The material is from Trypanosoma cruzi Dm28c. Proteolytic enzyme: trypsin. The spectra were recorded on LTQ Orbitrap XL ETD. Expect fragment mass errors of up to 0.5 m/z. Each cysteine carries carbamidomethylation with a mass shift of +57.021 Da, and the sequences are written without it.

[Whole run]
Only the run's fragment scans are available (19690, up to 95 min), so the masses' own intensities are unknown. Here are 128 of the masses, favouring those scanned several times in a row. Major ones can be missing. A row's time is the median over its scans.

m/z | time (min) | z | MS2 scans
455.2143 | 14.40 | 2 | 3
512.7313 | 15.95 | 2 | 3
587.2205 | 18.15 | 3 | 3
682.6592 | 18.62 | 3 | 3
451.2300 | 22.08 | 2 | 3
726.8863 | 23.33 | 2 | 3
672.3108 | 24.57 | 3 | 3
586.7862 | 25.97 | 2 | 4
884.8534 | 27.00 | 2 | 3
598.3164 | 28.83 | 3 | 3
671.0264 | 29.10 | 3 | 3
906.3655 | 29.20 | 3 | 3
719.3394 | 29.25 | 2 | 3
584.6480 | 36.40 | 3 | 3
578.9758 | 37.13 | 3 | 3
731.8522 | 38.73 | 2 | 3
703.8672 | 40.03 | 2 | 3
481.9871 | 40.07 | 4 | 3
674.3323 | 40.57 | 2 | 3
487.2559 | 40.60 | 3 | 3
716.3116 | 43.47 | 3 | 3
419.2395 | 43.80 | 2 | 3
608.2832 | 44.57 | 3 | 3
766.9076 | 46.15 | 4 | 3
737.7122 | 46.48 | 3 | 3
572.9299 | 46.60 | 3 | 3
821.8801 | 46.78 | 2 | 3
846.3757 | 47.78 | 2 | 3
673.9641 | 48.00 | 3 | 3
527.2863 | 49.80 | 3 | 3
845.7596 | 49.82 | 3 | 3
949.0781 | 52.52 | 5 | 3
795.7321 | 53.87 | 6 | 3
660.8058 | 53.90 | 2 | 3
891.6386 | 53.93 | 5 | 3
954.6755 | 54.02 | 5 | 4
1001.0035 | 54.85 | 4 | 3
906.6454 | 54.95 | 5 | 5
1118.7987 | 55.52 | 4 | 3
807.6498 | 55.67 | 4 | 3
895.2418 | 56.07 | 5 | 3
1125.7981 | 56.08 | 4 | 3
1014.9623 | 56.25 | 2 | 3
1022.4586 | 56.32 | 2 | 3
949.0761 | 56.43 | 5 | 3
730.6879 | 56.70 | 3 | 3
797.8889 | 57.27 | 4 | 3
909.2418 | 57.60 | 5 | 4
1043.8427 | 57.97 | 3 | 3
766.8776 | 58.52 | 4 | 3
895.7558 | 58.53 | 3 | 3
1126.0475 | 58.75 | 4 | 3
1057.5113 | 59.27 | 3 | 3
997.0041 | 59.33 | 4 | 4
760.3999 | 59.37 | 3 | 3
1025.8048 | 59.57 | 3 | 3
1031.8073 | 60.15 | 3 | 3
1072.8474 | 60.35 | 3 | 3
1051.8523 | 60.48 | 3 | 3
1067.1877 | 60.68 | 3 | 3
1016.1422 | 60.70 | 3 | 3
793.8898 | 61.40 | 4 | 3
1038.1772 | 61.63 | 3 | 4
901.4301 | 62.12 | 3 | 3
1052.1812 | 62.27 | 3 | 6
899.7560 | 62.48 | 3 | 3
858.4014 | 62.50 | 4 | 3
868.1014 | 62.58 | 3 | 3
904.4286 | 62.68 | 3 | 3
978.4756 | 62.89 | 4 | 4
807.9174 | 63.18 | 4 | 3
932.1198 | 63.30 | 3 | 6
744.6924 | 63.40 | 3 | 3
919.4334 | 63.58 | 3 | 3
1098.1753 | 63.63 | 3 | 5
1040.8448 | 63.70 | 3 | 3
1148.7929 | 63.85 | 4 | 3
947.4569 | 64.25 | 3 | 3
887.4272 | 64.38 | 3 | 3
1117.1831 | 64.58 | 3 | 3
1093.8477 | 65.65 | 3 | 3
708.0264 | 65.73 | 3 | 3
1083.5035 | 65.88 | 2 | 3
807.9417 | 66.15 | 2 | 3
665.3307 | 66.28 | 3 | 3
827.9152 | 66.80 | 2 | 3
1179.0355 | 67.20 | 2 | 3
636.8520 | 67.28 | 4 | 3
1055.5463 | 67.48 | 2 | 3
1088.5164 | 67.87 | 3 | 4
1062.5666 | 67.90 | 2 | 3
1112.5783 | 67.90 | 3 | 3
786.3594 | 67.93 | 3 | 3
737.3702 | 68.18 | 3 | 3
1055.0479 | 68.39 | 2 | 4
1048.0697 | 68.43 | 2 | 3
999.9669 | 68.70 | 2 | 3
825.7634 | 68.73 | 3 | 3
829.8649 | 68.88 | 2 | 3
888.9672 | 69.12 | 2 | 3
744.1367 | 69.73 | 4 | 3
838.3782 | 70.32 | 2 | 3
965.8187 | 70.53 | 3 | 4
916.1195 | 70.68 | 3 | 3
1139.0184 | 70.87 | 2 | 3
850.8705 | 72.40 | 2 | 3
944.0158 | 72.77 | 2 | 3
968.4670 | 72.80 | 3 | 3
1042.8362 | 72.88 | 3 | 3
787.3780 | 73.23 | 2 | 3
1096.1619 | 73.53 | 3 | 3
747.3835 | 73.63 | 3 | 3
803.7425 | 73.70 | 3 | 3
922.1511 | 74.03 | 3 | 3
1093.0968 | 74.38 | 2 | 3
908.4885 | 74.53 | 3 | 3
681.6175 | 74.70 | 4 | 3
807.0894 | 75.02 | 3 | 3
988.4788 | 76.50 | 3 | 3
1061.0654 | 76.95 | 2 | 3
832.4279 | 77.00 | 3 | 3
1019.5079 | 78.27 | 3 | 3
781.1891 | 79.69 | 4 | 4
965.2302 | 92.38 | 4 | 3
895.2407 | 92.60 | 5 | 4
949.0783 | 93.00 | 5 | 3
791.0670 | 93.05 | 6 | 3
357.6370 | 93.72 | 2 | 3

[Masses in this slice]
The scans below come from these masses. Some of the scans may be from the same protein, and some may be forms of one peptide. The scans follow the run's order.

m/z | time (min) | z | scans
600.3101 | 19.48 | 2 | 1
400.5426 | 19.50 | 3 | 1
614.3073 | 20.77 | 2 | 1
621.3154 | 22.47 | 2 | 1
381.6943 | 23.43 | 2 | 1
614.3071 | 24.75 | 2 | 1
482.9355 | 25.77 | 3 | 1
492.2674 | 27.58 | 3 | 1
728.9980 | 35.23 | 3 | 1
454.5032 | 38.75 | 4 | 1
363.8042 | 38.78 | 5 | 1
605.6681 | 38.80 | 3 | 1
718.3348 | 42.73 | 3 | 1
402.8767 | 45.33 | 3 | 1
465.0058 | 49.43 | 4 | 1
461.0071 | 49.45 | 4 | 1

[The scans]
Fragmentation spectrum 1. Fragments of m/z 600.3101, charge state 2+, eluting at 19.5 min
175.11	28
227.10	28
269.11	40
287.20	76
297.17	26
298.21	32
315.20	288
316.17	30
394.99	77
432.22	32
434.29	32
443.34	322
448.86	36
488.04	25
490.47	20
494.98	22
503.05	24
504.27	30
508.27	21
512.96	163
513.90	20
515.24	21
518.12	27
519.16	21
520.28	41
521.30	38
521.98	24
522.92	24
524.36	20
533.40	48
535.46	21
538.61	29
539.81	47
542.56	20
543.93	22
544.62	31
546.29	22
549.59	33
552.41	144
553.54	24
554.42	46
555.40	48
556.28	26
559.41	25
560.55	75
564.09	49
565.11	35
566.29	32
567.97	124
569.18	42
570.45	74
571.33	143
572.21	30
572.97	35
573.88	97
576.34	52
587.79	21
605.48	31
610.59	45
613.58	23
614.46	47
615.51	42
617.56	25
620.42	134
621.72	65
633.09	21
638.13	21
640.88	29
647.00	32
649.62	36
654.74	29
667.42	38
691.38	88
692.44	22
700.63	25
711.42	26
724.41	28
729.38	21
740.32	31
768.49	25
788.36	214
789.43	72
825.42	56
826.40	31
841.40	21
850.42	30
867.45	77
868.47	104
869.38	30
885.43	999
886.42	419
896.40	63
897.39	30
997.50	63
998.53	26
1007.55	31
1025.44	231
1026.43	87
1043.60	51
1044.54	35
Assigned peaks: 175.11 -> y1; 297.17 -> b3-18; 298.21 -> b3-17; 315.20 -> b3; 432.22 -> y4; 443.34 -> y9^2; 515.24 -> y5-18; 552.41 -> a6; 620.42 -> y6; 667.42 -> b7; 691.38 -> y7; 692.44 -> y7 iso1; 768.49 -> b8; 788.36 -> y8; 789.43 -> y8 iso1; 825.42 -> b9; 826.40 -> b9 iso1; 867.45 -> y9-18; 868.47 -> a10 or y9-17; 885.43 -> y9; 886.42 -> y9 iso1; 896.40 -> b10; 897.39 -> b10 iso1; 1007.55 -> b11-18; 1025.44 -> b11; 1026.43 -> b11 iso1
Sequence: ASRPPASTGAER
Estimated confidence: confident
Alternatives: nothing close
From: Trans-sialidase (C4B63_26g280, A0A2V2VDU1)

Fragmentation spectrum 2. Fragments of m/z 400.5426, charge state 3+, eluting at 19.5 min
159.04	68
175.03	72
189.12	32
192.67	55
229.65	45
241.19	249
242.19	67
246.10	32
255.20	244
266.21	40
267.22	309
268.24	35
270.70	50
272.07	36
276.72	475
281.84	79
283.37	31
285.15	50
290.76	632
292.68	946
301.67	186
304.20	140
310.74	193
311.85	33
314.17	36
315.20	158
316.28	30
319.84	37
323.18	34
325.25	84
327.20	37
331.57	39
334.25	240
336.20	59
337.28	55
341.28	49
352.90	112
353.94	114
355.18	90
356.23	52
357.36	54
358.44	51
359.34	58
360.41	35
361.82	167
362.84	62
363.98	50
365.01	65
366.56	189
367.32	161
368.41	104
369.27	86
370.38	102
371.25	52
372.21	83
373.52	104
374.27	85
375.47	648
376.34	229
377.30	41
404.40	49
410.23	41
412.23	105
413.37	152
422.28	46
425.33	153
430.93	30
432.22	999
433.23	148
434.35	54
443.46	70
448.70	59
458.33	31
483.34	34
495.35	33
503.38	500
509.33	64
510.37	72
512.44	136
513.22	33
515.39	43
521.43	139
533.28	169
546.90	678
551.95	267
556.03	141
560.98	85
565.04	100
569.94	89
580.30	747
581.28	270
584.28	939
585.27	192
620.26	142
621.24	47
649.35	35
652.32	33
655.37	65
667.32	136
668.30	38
The same neutral mass as scan 1, in a different charge state and at about the same time. Shared peaks include that scan's b3, b7, y4 and y6.
Assigned peaks: 159.04 -> b2; 255.20 -> b5^2; 267.22 -> y5^2; 290.76 -> b6^2; 304.20 -> y2; 310.74 -> y6^2; 315.20 -> b3; 334.25 -> b7^2; 412.23 -> b4; 413.37 -> b9^2; 432.22 -> y4; 433.23 -> y4 iso1; 509.33 -> b5; 521.43 -> y10^2; 533.28 -> y5; 565.04 -> y11^2; 580.30 -> b6; 581.28 -> b6 iso1; 620.26 -> y6; 621.24 -> y6 iso1; 667.32 -> b7; 668.30 -> b7 iso1
Sequence: ASRPPASTGAER
Estimated confidence: confident
Alternatives: nothing close
From: Trans-sialidase (C4B63_26g280, A0A2V2VDU1)

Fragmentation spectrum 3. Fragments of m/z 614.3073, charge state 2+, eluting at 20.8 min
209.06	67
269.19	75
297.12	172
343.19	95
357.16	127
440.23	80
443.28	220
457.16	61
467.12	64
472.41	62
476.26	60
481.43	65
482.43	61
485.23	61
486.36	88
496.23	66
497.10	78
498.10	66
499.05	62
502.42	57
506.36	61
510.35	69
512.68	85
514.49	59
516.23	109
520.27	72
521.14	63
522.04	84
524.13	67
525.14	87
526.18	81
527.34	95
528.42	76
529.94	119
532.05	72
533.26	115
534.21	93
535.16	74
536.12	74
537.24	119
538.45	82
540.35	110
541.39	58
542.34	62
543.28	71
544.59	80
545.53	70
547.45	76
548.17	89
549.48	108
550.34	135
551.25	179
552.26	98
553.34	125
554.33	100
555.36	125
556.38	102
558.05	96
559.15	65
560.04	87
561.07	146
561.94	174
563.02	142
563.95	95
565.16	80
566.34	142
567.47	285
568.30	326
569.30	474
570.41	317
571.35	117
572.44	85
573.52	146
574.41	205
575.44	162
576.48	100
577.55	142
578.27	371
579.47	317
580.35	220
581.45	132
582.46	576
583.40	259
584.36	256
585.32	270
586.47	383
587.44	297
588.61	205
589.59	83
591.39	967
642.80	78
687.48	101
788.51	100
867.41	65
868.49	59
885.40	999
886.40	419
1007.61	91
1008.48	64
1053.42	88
Assigned peaks: 343.19 -> b3; 357.16 -> y3-18; 440.23 -> b4; 443.28 -> y9^2; 516.23 -> y5-17; 520.27 -> b5-17; 533.26 -> y5; 537.24 -> b5; 788.51 -> y8; 867.41 -> y9-18; 885.40 -> y9; 886.40 -> y9 iso1; 1053.42 -> b11
Sequence: AS(fo)RPPASTGAER
Estimated confidence: tentative
Alternatives: (fo)-ASRPPASTGAER (doubtful)
The fragments leave the site open.
From: Trans-sialidase (C4B63_26g280, A0A2V2VDU1)

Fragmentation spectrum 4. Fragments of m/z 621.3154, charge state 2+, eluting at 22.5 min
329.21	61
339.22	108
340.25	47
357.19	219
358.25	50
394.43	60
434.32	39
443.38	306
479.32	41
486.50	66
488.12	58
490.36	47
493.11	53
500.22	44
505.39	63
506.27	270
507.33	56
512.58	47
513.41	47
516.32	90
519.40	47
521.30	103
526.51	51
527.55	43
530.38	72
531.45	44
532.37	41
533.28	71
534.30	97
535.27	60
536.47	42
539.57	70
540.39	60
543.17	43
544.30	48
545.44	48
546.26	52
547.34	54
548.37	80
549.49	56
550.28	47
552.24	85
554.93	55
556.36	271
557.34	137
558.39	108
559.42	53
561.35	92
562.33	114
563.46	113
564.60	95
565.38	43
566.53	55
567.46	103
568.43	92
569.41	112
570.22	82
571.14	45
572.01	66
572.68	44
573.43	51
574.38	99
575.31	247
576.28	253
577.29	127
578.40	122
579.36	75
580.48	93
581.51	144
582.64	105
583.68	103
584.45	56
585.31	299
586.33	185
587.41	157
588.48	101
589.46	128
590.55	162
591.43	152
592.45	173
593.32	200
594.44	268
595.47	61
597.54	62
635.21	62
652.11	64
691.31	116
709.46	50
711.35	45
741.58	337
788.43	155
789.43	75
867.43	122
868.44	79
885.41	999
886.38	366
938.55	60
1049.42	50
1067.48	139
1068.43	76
Compared with scan 2, the neutral mass is about 42.01 Da heavier. Recurring here: that scan's y10^2. Moved by the same mass: scan 2's b3 to 357.19, b7 to 709.46.
Assigned peaks: 329.21 -> a3; 339.22 -> b3-18; 357.19 -> b3; 443.38 -> y9^2; 521.30 -> y10^2; 534.30 -> b5-17; 691.31 -> y7; 709.46 -> b7; 788.43 -> y8; 789.43 -> y8 iso1; 867.43 -> b9; 885.41 -> y9; 886.38 -> y9 iso1; 938.55 -> b10; 1049.42 -> b11-18; 1067.48 -> b11; 1068.43 -> b11 iso1
Sequence: (ac)-ASRPPASTGAER
Estimated confidence: leaning
Alternatives: nothing close
From: Trans-sialidase (C4B63_26g280, A0A2V2VDU1), if the peptide is right

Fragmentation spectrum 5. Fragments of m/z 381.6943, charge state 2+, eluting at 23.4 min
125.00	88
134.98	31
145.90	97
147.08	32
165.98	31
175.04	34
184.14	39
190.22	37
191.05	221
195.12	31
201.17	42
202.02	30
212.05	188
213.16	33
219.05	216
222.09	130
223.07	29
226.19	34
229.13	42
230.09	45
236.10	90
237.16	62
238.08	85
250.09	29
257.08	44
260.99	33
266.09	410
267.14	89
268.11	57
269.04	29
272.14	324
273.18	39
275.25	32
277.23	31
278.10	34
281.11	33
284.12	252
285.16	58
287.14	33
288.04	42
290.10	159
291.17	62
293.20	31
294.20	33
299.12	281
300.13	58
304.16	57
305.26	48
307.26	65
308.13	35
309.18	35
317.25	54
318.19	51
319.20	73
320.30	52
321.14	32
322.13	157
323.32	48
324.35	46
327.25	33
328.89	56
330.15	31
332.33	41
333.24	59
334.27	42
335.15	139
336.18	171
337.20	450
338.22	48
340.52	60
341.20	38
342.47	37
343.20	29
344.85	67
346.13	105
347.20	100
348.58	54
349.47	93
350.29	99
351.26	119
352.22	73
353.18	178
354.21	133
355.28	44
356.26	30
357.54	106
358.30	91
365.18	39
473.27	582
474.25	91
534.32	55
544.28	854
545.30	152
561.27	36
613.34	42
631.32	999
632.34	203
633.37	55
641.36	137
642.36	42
Assigned peaks: 191.05 -> a2; 219.05 -> b2; 272.14 -> b3-18; 290.10 -> b3; 473.27 -> y5; 544.28 -> y6; 613.34 -> y7-18; 631.32 -> y7; 632.34 -> y7 iso1
Sequence: MSAPSAAK
Estimated confidence: confident
Alternatives: nothing close
From: Trans-sialidase (C4B63_26g280, A0A2V2VDU1)

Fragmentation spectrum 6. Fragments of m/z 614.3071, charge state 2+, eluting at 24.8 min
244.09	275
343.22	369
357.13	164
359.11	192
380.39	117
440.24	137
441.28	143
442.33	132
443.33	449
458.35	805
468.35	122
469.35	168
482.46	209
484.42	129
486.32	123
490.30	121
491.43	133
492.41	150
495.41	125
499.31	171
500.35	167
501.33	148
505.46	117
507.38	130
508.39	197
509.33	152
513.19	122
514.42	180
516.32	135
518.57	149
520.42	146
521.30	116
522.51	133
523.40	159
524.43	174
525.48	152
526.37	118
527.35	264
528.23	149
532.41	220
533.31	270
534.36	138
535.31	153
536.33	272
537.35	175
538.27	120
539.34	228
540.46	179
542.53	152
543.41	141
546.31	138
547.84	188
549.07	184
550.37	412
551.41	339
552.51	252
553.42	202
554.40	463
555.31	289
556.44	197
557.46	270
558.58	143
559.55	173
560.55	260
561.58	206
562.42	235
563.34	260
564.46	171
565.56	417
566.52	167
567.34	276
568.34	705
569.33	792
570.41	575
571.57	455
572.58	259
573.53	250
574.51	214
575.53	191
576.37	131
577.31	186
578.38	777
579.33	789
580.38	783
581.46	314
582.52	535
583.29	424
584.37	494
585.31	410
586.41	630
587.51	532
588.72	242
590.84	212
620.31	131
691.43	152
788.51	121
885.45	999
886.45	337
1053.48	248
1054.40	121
Assigned peaks: 343.22 -> b3; 440.24 -> b4; 443.33 -> y9^2; 533.31 -> y5; 620.31 -> y6; 691.43 -> y7; 788.51 -> y8; 885.45 -> y9; 886.45 -> y9 iso1; 1053.48 -> b11; 1054.40 -> b11 iso1
Sequence: AS(fo)RPPASTGAER
Estimated confidence: doubtful
Alternatives: (fo)-ASRPPASTGAER (doubtful)
The fragments leave the site open.
From: Trans-sialidase (C4B63_26g280, A0A2V2VDU1), if the peptide is right

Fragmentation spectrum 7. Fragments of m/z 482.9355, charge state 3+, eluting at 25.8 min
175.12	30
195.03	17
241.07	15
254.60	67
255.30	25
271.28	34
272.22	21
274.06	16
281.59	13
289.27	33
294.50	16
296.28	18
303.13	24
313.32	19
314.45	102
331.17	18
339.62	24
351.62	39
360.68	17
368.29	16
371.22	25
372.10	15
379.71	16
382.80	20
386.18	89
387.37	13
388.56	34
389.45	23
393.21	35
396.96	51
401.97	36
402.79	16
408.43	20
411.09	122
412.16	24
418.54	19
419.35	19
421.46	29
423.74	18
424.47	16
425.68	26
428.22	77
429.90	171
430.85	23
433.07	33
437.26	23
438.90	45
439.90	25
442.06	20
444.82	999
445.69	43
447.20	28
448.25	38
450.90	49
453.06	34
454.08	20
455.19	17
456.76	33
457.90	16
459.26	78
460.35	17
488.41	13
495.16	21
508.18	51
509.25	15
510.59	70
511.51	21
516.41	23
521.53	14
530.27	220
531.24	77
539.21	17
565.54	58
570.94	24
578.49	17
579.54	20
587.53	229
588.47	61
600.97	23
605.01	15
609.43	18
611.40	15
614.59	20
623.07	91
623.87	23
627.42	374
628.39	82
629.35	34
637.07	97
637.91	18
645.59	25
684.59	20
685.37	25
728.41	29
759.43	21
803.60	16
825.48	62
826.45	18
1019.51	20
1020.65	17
Assigned peaks: 175.12 -> y1; 314.45 -> y6^2; 371.22 -> y3-17; 411.09 -> b7^2 or b3-17; 428.22 -> b3; 444.82 -> y12^3; 530.27 -> y5; 531.24 -> y5 iso1; 587.53 -> b11^2; 627.42 -> y6; 628.39 -> y6 iso1; 637.07 -> b12^2; 728.41 -> y7; 825.48 -> y8; 826.45 -> y8 iso1
Sequence: DRRPPPTPAANVR
Estimated confidence: confident
Alternatives: nothing close
From: Trans-sialidase (C4B63_26g280, A0A2V2VDU1)

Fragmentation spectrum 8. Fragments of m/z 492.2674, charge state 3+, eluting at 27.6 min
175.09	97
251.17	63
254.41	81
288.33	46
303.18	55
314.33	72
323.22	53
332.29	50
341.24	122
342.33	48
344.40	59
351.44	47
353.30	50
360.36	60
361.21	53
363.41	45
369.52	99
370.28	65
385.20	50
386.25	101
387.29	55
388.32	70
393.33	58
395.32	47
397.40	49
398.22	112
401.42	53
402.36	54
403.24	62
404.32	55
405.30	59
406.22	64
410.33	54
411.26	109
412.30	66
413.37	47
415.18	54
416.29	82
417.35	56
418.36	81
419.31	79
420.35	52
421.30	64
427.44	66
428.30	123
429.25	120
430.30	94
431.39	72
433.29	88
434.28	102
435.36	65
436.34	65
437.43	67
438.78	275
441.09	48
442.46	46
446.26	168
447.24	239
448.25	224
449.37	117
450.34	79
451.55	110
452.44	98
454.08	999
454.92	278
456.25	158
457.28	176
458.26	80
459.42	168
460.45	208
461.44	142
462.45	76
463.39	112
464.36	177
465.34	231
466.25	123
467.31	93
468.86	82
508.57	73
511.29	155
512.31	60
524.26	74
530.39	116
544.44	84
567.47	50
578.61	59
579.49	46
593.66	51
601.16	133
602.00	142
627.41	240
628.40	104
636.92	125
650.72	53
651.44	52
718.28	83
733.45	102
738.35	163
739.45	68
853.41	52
Relative to scan 7, this peptide measures about 28.00 Da heavier. Shared peaks include that scan's b3, y1, y5 and y6. Moved by the same mass, divided by the ion's charge: that scan's y8 to 853.41, y12^3 to 454.08.
Assigned peaks: 175.09 -> y1; 388.32 -> y3; 411.26 -> b3-17; 428.30 -> b3; 454.08 -> y12^3; 459.42 -> y4; 530.39 -> y5; 544.44 -> b10^2; 627.41 -> y6; 628.40 -> y6 iso1; 853.41 -> y8
Sequence: DRRPPPT(fo)PAANVR
Estimated confidence: fairly confident
Alternatives: nothing close
From: Trans-sialidase (C4B63_26g280, A0A2V2VDU1)

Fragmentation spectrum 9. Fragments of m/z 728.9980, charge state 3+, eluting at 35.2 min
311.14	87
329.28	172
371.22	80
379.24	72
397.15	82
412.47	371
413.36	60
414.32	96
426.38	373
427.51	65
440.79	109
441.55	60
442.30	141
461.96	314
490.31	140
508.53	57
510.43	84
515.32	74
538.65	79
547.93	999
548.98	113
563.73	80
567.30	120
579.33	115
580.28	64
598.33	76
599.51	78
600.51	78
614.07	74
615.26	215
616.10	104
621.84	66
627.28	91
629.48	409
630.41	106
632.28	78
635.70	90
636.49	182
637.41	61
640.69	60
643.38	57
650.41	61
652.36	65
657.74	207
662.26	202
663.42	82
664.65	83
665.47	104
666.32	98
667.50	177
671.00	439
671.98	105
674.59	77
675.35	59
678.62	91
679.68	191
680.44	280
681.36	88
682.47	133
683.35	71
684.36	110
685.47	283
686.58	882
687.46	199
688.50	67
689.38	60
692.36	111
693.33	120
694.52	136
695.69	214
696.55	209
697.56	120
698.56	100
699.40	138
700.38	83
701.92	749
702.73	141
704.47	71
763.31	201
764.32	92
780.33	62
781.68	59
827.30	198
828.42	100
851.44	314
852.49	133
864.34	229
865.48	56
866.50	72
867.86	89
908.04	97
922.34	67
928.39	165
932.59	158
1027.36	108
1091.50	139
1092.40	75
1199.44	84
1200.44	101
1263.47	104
Assigned peaks: 371.22 -> b3; 426.38 -> b7^2; 461.96 -> b8^2; 490.31 -> b9^2; 547.93 -> b10^2; 567.30 -> b5; 579.33 -> y4; 629.48 -> b11^2; 632.28 -> y10^2; 671.00 -> b12-18^2 or b17^3; 827.30 -> y6; 828.42 -> y6 iso1; 851.44 -> b7; 852.49 -> b7 iso1; 867.86 -> b15^2; 908.04 -> y15^2; 922.34 -> b8; 928.39 -> y7; 932.59 -> b16^2; 1091.50 -> y8; 1092.40 -> y8 iso1; 1263.47 -> y10
Sequence: VDRPVFHAGDYTTM(ox)QEM(ox)R
Estimated confidence: confident
Alternatives: nothing close
From: Trans-sialidase (C4B63_26g280, A0A2V2VDU1)

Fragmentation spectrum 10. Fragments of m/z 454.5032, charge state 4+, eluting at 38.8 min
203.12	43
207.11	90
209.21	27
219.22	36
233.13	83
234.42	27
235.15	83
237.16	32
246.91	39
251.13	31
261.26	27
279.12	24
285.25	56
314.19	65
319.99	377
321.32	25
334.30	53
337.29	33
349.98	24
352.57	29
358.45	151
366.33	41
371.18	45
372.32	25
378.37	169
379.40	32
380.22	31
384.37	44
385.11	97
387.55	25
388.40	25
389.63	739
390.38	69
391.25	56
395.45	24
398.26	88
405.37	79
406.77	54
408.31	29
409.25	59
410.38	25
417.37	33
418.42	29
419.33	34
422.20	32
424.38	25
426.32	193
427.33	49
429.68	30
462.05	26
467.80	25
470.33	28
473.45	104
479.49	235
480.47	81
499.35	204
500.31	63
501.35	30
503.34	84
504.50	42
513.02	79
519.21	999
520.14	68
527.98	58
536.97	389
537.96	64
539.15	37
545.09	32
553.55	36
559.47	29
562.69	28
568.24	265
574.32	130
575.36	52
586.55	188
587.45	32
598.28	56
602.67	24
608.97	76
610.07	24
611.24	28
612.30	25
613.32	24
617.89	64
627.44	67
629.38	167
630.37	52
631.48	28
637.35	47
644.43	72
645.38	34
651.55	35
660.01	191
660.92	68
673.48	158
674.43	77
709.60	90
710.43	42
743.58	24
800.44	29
Assigned peaks: 233.13 -> a2; 319.99 -> y8^3; 358.45 -> y9^3; 378.37 -> y6^2; 398.26 -> b3; 473.45 -> b8^2 or y12^3; 479.49 -> y8^2; 499.35 -> y4; 500.31 -> y4 iso1; 519.21 -> y13^3; 536.97 -> y9^2; 568.24 -> y14^3; 586.55 -> y10^2; 627.44 -> y5; 644.43 -> b5; 645.38 -> b5 iso1; 660.01 -> y11^2; 709.60 -> y12^2
Sequence: LFHVFVDSDKKPQVR
Estimated confidence: confident
Alternatives: nothing close
From: Trans-sialidase (C4B63_26g280, A0A2V2VDU1)

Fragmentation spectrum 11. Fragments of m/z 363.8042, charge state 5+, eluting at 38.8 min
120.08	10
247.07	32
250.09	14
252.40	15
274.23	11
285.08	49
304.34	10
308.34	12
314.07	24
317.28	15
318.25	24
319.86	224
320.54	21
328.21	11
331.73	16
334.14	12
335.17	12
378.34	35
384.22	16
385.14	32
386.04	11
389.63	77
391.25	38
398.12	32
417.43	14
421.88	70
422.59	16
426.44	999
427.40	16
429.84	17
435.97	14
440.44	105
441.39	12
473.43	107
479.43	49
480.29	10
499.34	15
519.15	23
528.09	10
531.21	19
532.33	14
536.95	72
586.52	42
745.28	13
The same neutral mass as scan 10, in a different charge state and at about the same time. Shared peaks include scan 10's b3, y6^2, y8^3, y9^2 and y13^3.
Assigned peaks: 319.86 -> y8^3; 378.34 -> y6^2; 398.12 -> b3; 440.44 -> y11^3; 473.43 -> b8^2 or y12^3; 519.15 -> y13^3; 536.95 -> y9^2
Sequence: LFHVFVDSDKKPQVR
Estimated confidence: confident
Alternatives: nothing close
From: Trans-sialidase (C4B63_26g280, A0A2V2VDU1)

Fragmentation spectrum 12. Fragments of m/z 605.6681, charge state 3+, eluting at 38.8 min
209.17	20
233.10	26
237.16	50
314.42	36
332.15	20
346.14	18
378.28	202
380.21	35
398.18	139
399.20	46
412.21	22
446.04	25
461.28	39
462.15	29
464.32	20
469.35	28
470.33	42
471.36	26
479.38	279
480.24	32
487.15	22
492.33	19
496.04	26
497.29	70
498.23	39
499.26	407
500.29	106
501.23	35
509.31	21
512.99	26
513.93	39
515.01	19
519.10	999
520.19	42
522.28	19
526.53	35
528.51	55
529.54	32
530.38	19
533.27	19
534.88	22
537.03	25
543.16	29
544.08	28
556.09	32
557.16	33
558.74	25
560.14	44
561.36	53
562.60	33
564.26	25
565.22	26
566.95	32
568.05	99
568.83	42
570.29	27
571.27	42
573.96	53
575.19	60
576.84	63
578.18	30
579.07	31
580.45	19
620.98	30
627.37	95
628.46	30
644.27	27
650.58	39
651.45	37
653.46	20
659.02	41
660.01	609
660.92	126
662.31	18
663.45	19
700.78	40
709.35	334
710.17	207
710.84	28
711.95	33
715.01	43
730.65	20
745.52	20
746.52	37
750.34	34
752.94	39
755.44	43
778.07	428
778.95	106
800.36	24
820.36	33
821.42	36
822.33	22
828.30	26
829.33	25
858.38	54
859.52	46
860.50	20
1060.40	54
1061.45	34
Same neutral mass as scan 10, at another charge and at about the same time. Shared peaks include scan 10's y4, y5, y6^2, y8^2, y11^2, y12^2, y13^3 and y14^3.
Assigned peaks: 233.10 -> a2; 378.28 -> y6^2; 380.21 -> b3-18; 398.18 -> b3; 399.20 -> b3 iso1; 479.38 -> y8^2; 497.29 -> b4; 499.26 -> y4; 500.29 -> y4 iso1; 519.10 -> y13^3; 568.05 -> y14^3; 627.37 -> y5; 628.46 -> y5 iso1; 644.27 -> b5; 660.01 -> y11^2; 709.35 -> y12^2; 755.44 -> y6; 778.07 -> y13^2; 858.38 -> b7; 1060.40 -> b9; 1061.45 -> b9 iso1
Sequence: LFHVFVDSDKKPQVR
Estimated confidence: confident
Alternatives: nothing close
From: Trans-sialidase (C4B63_26g280, A0A2V2VDU1)

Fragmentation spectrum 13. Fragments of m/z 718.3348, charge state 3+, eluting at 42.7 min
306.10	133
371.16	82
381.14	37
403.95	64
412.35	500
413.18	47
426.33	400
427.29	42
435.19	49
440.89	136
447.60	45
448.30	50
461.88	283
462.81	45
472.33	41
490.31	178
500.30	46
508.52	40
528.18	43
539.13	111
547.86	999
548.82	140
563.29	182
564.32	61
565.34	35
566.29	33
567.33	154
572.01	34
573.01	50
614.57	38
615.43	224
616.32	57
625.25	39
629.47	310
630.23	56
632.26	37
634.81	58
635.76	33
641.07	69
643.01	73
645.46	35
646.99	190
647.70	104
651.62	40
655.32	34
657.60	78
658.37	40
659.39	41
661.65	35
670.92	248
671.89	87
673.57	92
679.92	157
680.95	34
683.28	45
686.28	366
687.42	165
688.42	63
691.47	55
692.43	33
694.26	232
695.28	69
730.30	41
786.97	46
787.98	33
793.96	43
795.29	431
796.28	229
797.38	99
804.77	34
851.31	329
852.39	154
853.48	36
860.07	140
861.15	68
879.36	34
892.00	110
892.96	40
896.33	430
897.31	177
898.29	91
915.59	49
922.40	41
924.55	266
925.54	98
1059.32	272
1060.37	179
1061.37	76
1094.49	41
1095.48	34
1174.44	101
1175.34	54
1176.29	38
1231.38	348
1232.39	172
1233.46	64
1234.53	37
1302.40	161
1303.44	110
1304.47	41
Compared with scan 9, this peptide measures about 31.99 Da lighter. The peaks in common include that scan's b5, b7, b7^2, b8, b8^2, b9^2, b10^2 and b11^2. Shifted by that mass, divided by the ion's charge: that scan's y6 to 795.29, y7 to 896.33, y8 to 1059.32, y10 to 1231.38, y15^2 to 892.00.
Assigned peaks: 306.10 -> y2; 371.16 -> b3; 426.33 -> b7^2; 435.19 -> y3; 461.88 -> b8^2; 490.31 -> b9^2; 547.86 -> b10^2; 563.29 -> y4; 564.32 -> y4 iso1; 567.33 -> b5; 629.47 -> b11^2; 646.99 -> y16^3; 670.92 -> b12-18^2; 679.92 -> b12^2; 686.28 -> a6; 694.26 -> y5; 695.28 -> y5 iso1; 730.30 -> b13^2; 795.29 -> y6; 796.28 -> y6 iso1; 851.31 -> b7; 852.39 -> b7 iso1; 860.07 -> b15^2; 892.00 -> y15^2; 896.33 -> y7; 897.31 -> y7 iso1; 922.40 -> b8; 924.55 -> b16^2; 1059.32 -> y8; 1060.37 -> y8 iso1; 1094.49 -> b10; 1095.48 -> b10 iso1; 1174.44 -> y9; 1175.34 -> y9 iso1; 1231.38 -> y10; 1232.39 -> y10 iso1; 1302.40 -> y11; 1303.44 -> y11 iso1
Sequence: VDRPVFHAGDYTTMQEMR
Estimated confidence: confident
Alternatives: nothing close
From: Trans-sialidase (C4B63_26g280, A0A2V2VDU1)

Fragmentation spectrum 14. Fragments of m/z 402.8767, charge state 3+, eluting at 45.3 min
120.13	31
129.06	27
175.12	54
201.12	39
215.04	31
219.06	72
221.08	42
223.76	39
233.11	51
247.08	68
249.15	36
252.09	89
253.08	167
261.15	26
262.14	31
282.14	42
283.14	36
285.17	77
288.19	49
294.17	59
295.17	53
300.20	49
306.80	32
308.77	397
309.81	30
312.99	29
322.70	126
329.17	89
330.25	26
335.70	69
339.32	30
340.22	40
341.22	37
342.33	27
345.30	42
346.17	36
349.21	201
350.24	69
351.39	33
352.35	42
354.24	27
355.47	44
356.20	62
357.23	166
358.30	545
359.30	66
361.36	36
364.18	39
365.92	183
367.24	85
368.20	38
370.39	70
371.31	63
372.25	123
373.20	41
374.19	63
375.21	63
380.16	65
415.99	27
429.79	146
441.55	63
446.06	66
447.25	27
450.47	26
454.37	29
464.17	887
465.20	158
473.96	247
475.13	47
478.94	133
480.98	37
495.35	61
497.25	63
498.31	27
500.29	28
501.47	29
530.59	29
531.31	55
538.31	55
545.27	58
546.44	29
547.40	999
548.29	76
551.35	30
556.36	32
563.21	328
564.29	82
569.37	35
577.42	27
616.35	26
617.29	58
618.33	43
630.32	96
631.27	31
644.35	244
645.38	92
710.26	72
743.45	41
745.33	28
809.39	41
Against scan 12, this peptide measures about 608.37 Da lighter. Recurring here: that scan's b4 and b5. Shifted by that mass, divided by the ion's charge: that scan's y13^2 to 473.96 (y8^2 here).
Assigned peaks: 120.13 -> Imm-F; 261.15 -> b2; 262.14 -> y2; 322.70 -> b5^2; 349.21 -> y3; 350.24 -> y3 iso1; 372.25 -> b6^2; 429.79 -> b7^2; 464.17 -> y4; 465.20 -> y4 iso1; 473.96 -> y8^2; 497.25 -> b4; 498.31 -> b4 iso1; 547.40 -> y9^2; 563.21 -> y5; 564.29 -> y5 iso1; 644.35 -> b5; 645.38 -> b5 iso1; 710.26 -> y6; 743.45 -> b6; 809.39 -> y7
Sequence: LFHVFVDSDK
Estimated confidence: confident
Alternatives: nothing close
From: Trans-sialidase (C4B63_26g280, A0A2V2VDU1)

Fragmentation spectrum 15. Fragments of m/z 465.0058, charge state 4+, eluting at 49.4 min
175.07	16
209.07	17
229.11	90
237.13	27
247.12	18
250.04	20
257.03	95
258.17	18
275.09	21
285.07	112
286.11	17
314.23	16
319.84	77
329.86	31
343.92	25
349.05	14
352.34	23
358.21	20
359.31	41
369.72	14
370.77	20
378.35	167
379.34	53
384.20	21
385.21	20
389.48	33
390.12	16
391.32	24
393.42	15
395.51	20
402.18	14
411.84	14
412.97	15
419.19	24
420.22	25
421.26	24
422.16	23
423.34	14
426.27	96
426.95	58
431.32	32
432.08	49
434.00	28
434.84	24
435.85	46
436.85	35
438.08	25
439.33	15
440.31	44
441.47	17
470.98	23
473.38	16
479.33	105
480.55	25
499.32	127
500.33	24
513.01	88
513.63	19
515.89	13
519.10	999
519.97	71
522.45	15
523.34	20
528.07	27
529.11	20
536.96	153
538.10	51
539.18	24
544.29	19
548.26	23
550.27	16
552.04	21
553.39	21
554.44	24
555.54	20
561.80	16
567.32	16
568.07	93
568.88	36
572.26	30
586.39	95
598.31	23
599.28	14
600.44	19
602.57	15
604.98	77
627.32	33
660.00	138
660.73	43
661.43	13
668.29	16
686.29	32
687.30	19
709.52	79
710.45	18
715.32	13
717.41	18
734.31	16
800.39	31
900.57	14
Against scan 11, this peptide measures about 42.01 Da heavier. The peaks in common include scan 11's y6^2, y9^2 and y13^3. Moved by the same mass: that scan's b3 to 440.31.
Assigned peaks: 257.03 -> y2-17; 285.07 -> b2-18 or y7-18^3; 378.35 -> y6^2; 435.85 -> y7^2; 440.31 -> b3; 441.47 -> b3 iso1; 479.33 -> y8^2; 499.32 -> y4; 500.33 -> y4 iso1; 519.10 -> y13^3; 536.96 -> y9^2; 568.07 -> y14^3; 586.39 -> y10^2; 627.32 -> y5; 660.00 -> y11^2; 686.29 -> b5; 709.52 -> y12^2
Sequence: (ac)-LFHVFVDSDKKPQVR
Estimated confidence: leaning
Alternatives: nothing close
From: Trans-sialidase (C4B63_26g280, A0A2V2VDU1), if the peptide is right

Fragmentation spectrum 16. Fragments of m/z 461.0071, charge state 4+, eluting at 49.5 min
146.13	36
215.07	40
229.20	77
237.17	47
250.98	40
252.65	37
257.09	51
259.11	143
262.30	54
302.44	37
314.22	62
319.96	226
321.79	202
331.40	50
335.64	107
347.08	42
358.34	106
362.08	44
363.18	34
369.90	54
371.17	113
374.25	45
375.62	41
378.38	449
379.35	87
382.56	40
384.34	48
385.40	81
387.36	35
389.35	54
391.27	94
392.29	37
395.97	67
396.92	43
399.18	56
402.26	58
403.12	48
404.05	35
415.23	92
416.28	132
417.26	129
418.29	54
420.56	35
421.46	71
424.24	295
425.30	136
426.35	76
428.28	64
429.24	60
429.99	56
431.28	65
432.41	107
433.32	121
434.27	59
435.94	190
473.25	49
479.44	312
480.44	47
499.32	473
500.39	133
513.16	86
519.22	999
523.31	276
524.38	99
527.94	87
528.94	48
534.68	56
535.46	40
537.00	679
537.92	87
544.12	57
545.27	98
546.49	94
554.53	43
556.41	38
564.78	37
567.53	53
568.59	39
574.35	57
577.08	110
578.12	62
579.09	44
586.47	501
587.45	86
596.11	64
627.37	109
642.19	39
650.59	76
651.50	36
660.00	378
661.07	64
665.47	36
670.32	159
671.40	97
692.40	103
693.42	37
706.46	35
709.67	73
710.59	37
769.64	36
Compared with scan 11, this peptide measures about 26.01 Da heavier. Shared peaks include that scan's y6^2, y9^2 and y13^3. Shifted by that mass: that scan's b3 to 424.24.
Assigned peaks: 259.11 -> a2; 335.64 -> b5^2; 378.38 -> y6^2; 402.26 -> y3; 424.24 -> b3; 435.94 -> y7^2; 479.44 -> y8^2; 499.32 -> y4; 500.39 -> y4 iso1; 519.22 -> y13^3; 523.31 -> b4; 524.38 -> b4 iso1; 527.94 -> y9-18^2; 537.00 -> y9^2; 586.47 -> y10^2; 627.37 -> y5; 660.00 -> y11^2; 670.32 -> b5
Sequence: (+26)-LFHVFVDSDKKPQVR
Estimated confidence: leaning
Alternatives: nothing close
From: Trans-sialidase (C4B63_26g280, A0A2V2VDU1), if the peptide is right

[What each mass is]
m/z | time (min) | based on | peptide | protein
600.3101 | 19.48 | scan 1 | ASRPPASTGAER | Trans-sialidase (A0A2V2VDU1)
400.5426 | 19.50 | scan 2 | ASRPPASTGAER | Trans-sialidase (A0A2V2VDU1)
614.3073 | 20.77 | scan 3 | AS(fo)RPPASTGAER (site uncertain) | Trans-sialidase (A0A2V2VDU1)
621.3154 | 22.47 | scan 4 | (ac)-ASRPPASTGAER (uncertain) | Trans-sialidase (A0A2V2VDU1), if the peptide is right
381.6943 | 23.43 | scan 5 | MSAPSAAK | Trans-sialidase (A0A2V2VDU1)
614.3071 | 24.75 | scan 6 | AS(fo)RPPASTGAER (only a guess) | Trans-sialidase (A0A2V2VDU1), if the peptide is right
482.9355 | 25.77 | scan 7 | DRRPPPTPAANVR | Trans-sialidase (A0A2V2VDU1)
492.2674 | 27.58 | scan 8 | DRRPPPT(fo)PAANVR | Trans-sialidase (A0A2V2VDU1)
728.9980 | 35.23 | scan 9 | VDRPVFHAGDYTTM(ox)QEM(ox)R | Trans-sialidase (A0A2V2VDU1)
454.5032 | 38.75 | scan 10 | LFHVFVDSDKKPQVR | Trans-sialidase (A0A2V2VDU1)
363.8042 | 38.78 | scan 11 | LFHVFVDSDKKPQVR | Trans-sialidase (A0A2V2VDU1)
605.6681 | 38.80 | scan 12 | LFHVFVDSDKKPQVR | Trans-sialidase (A0A2V2VDU1)
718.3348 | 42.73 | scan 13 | VDRPVFHAGDYTTMQEMR | Trans-sialidase (A0A2V2VDU1)
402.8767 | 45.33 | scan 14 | LFHVFVDSDK | Trans-sialidase (A0A2V2VDU1)
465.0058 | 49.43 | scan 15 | (ac)-LFHVFVDSDKKPQVR (uncertain) | Trans-sialidase (A0A2V2VDU1), if the peptide is right
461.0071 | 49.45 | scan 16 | (+26)-LFHVFVDSDKKPQVR (uncertain) | Trans-sialidase (A0A2V2VDU1), if the peptide is right

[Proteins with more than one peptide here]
- Scans 1, 2, 3, 5, 7, 8, 9, 10, 11, 12, 13 and 14: 6 peptides of Trans-sialidase (C4B63_26g280, A0A2V2VDU1). These scans cover residues 146-157, 223-230, 236-263 and 270-287 of its 316 residues. Scans 4, 6, 15 and 16 may belong here too.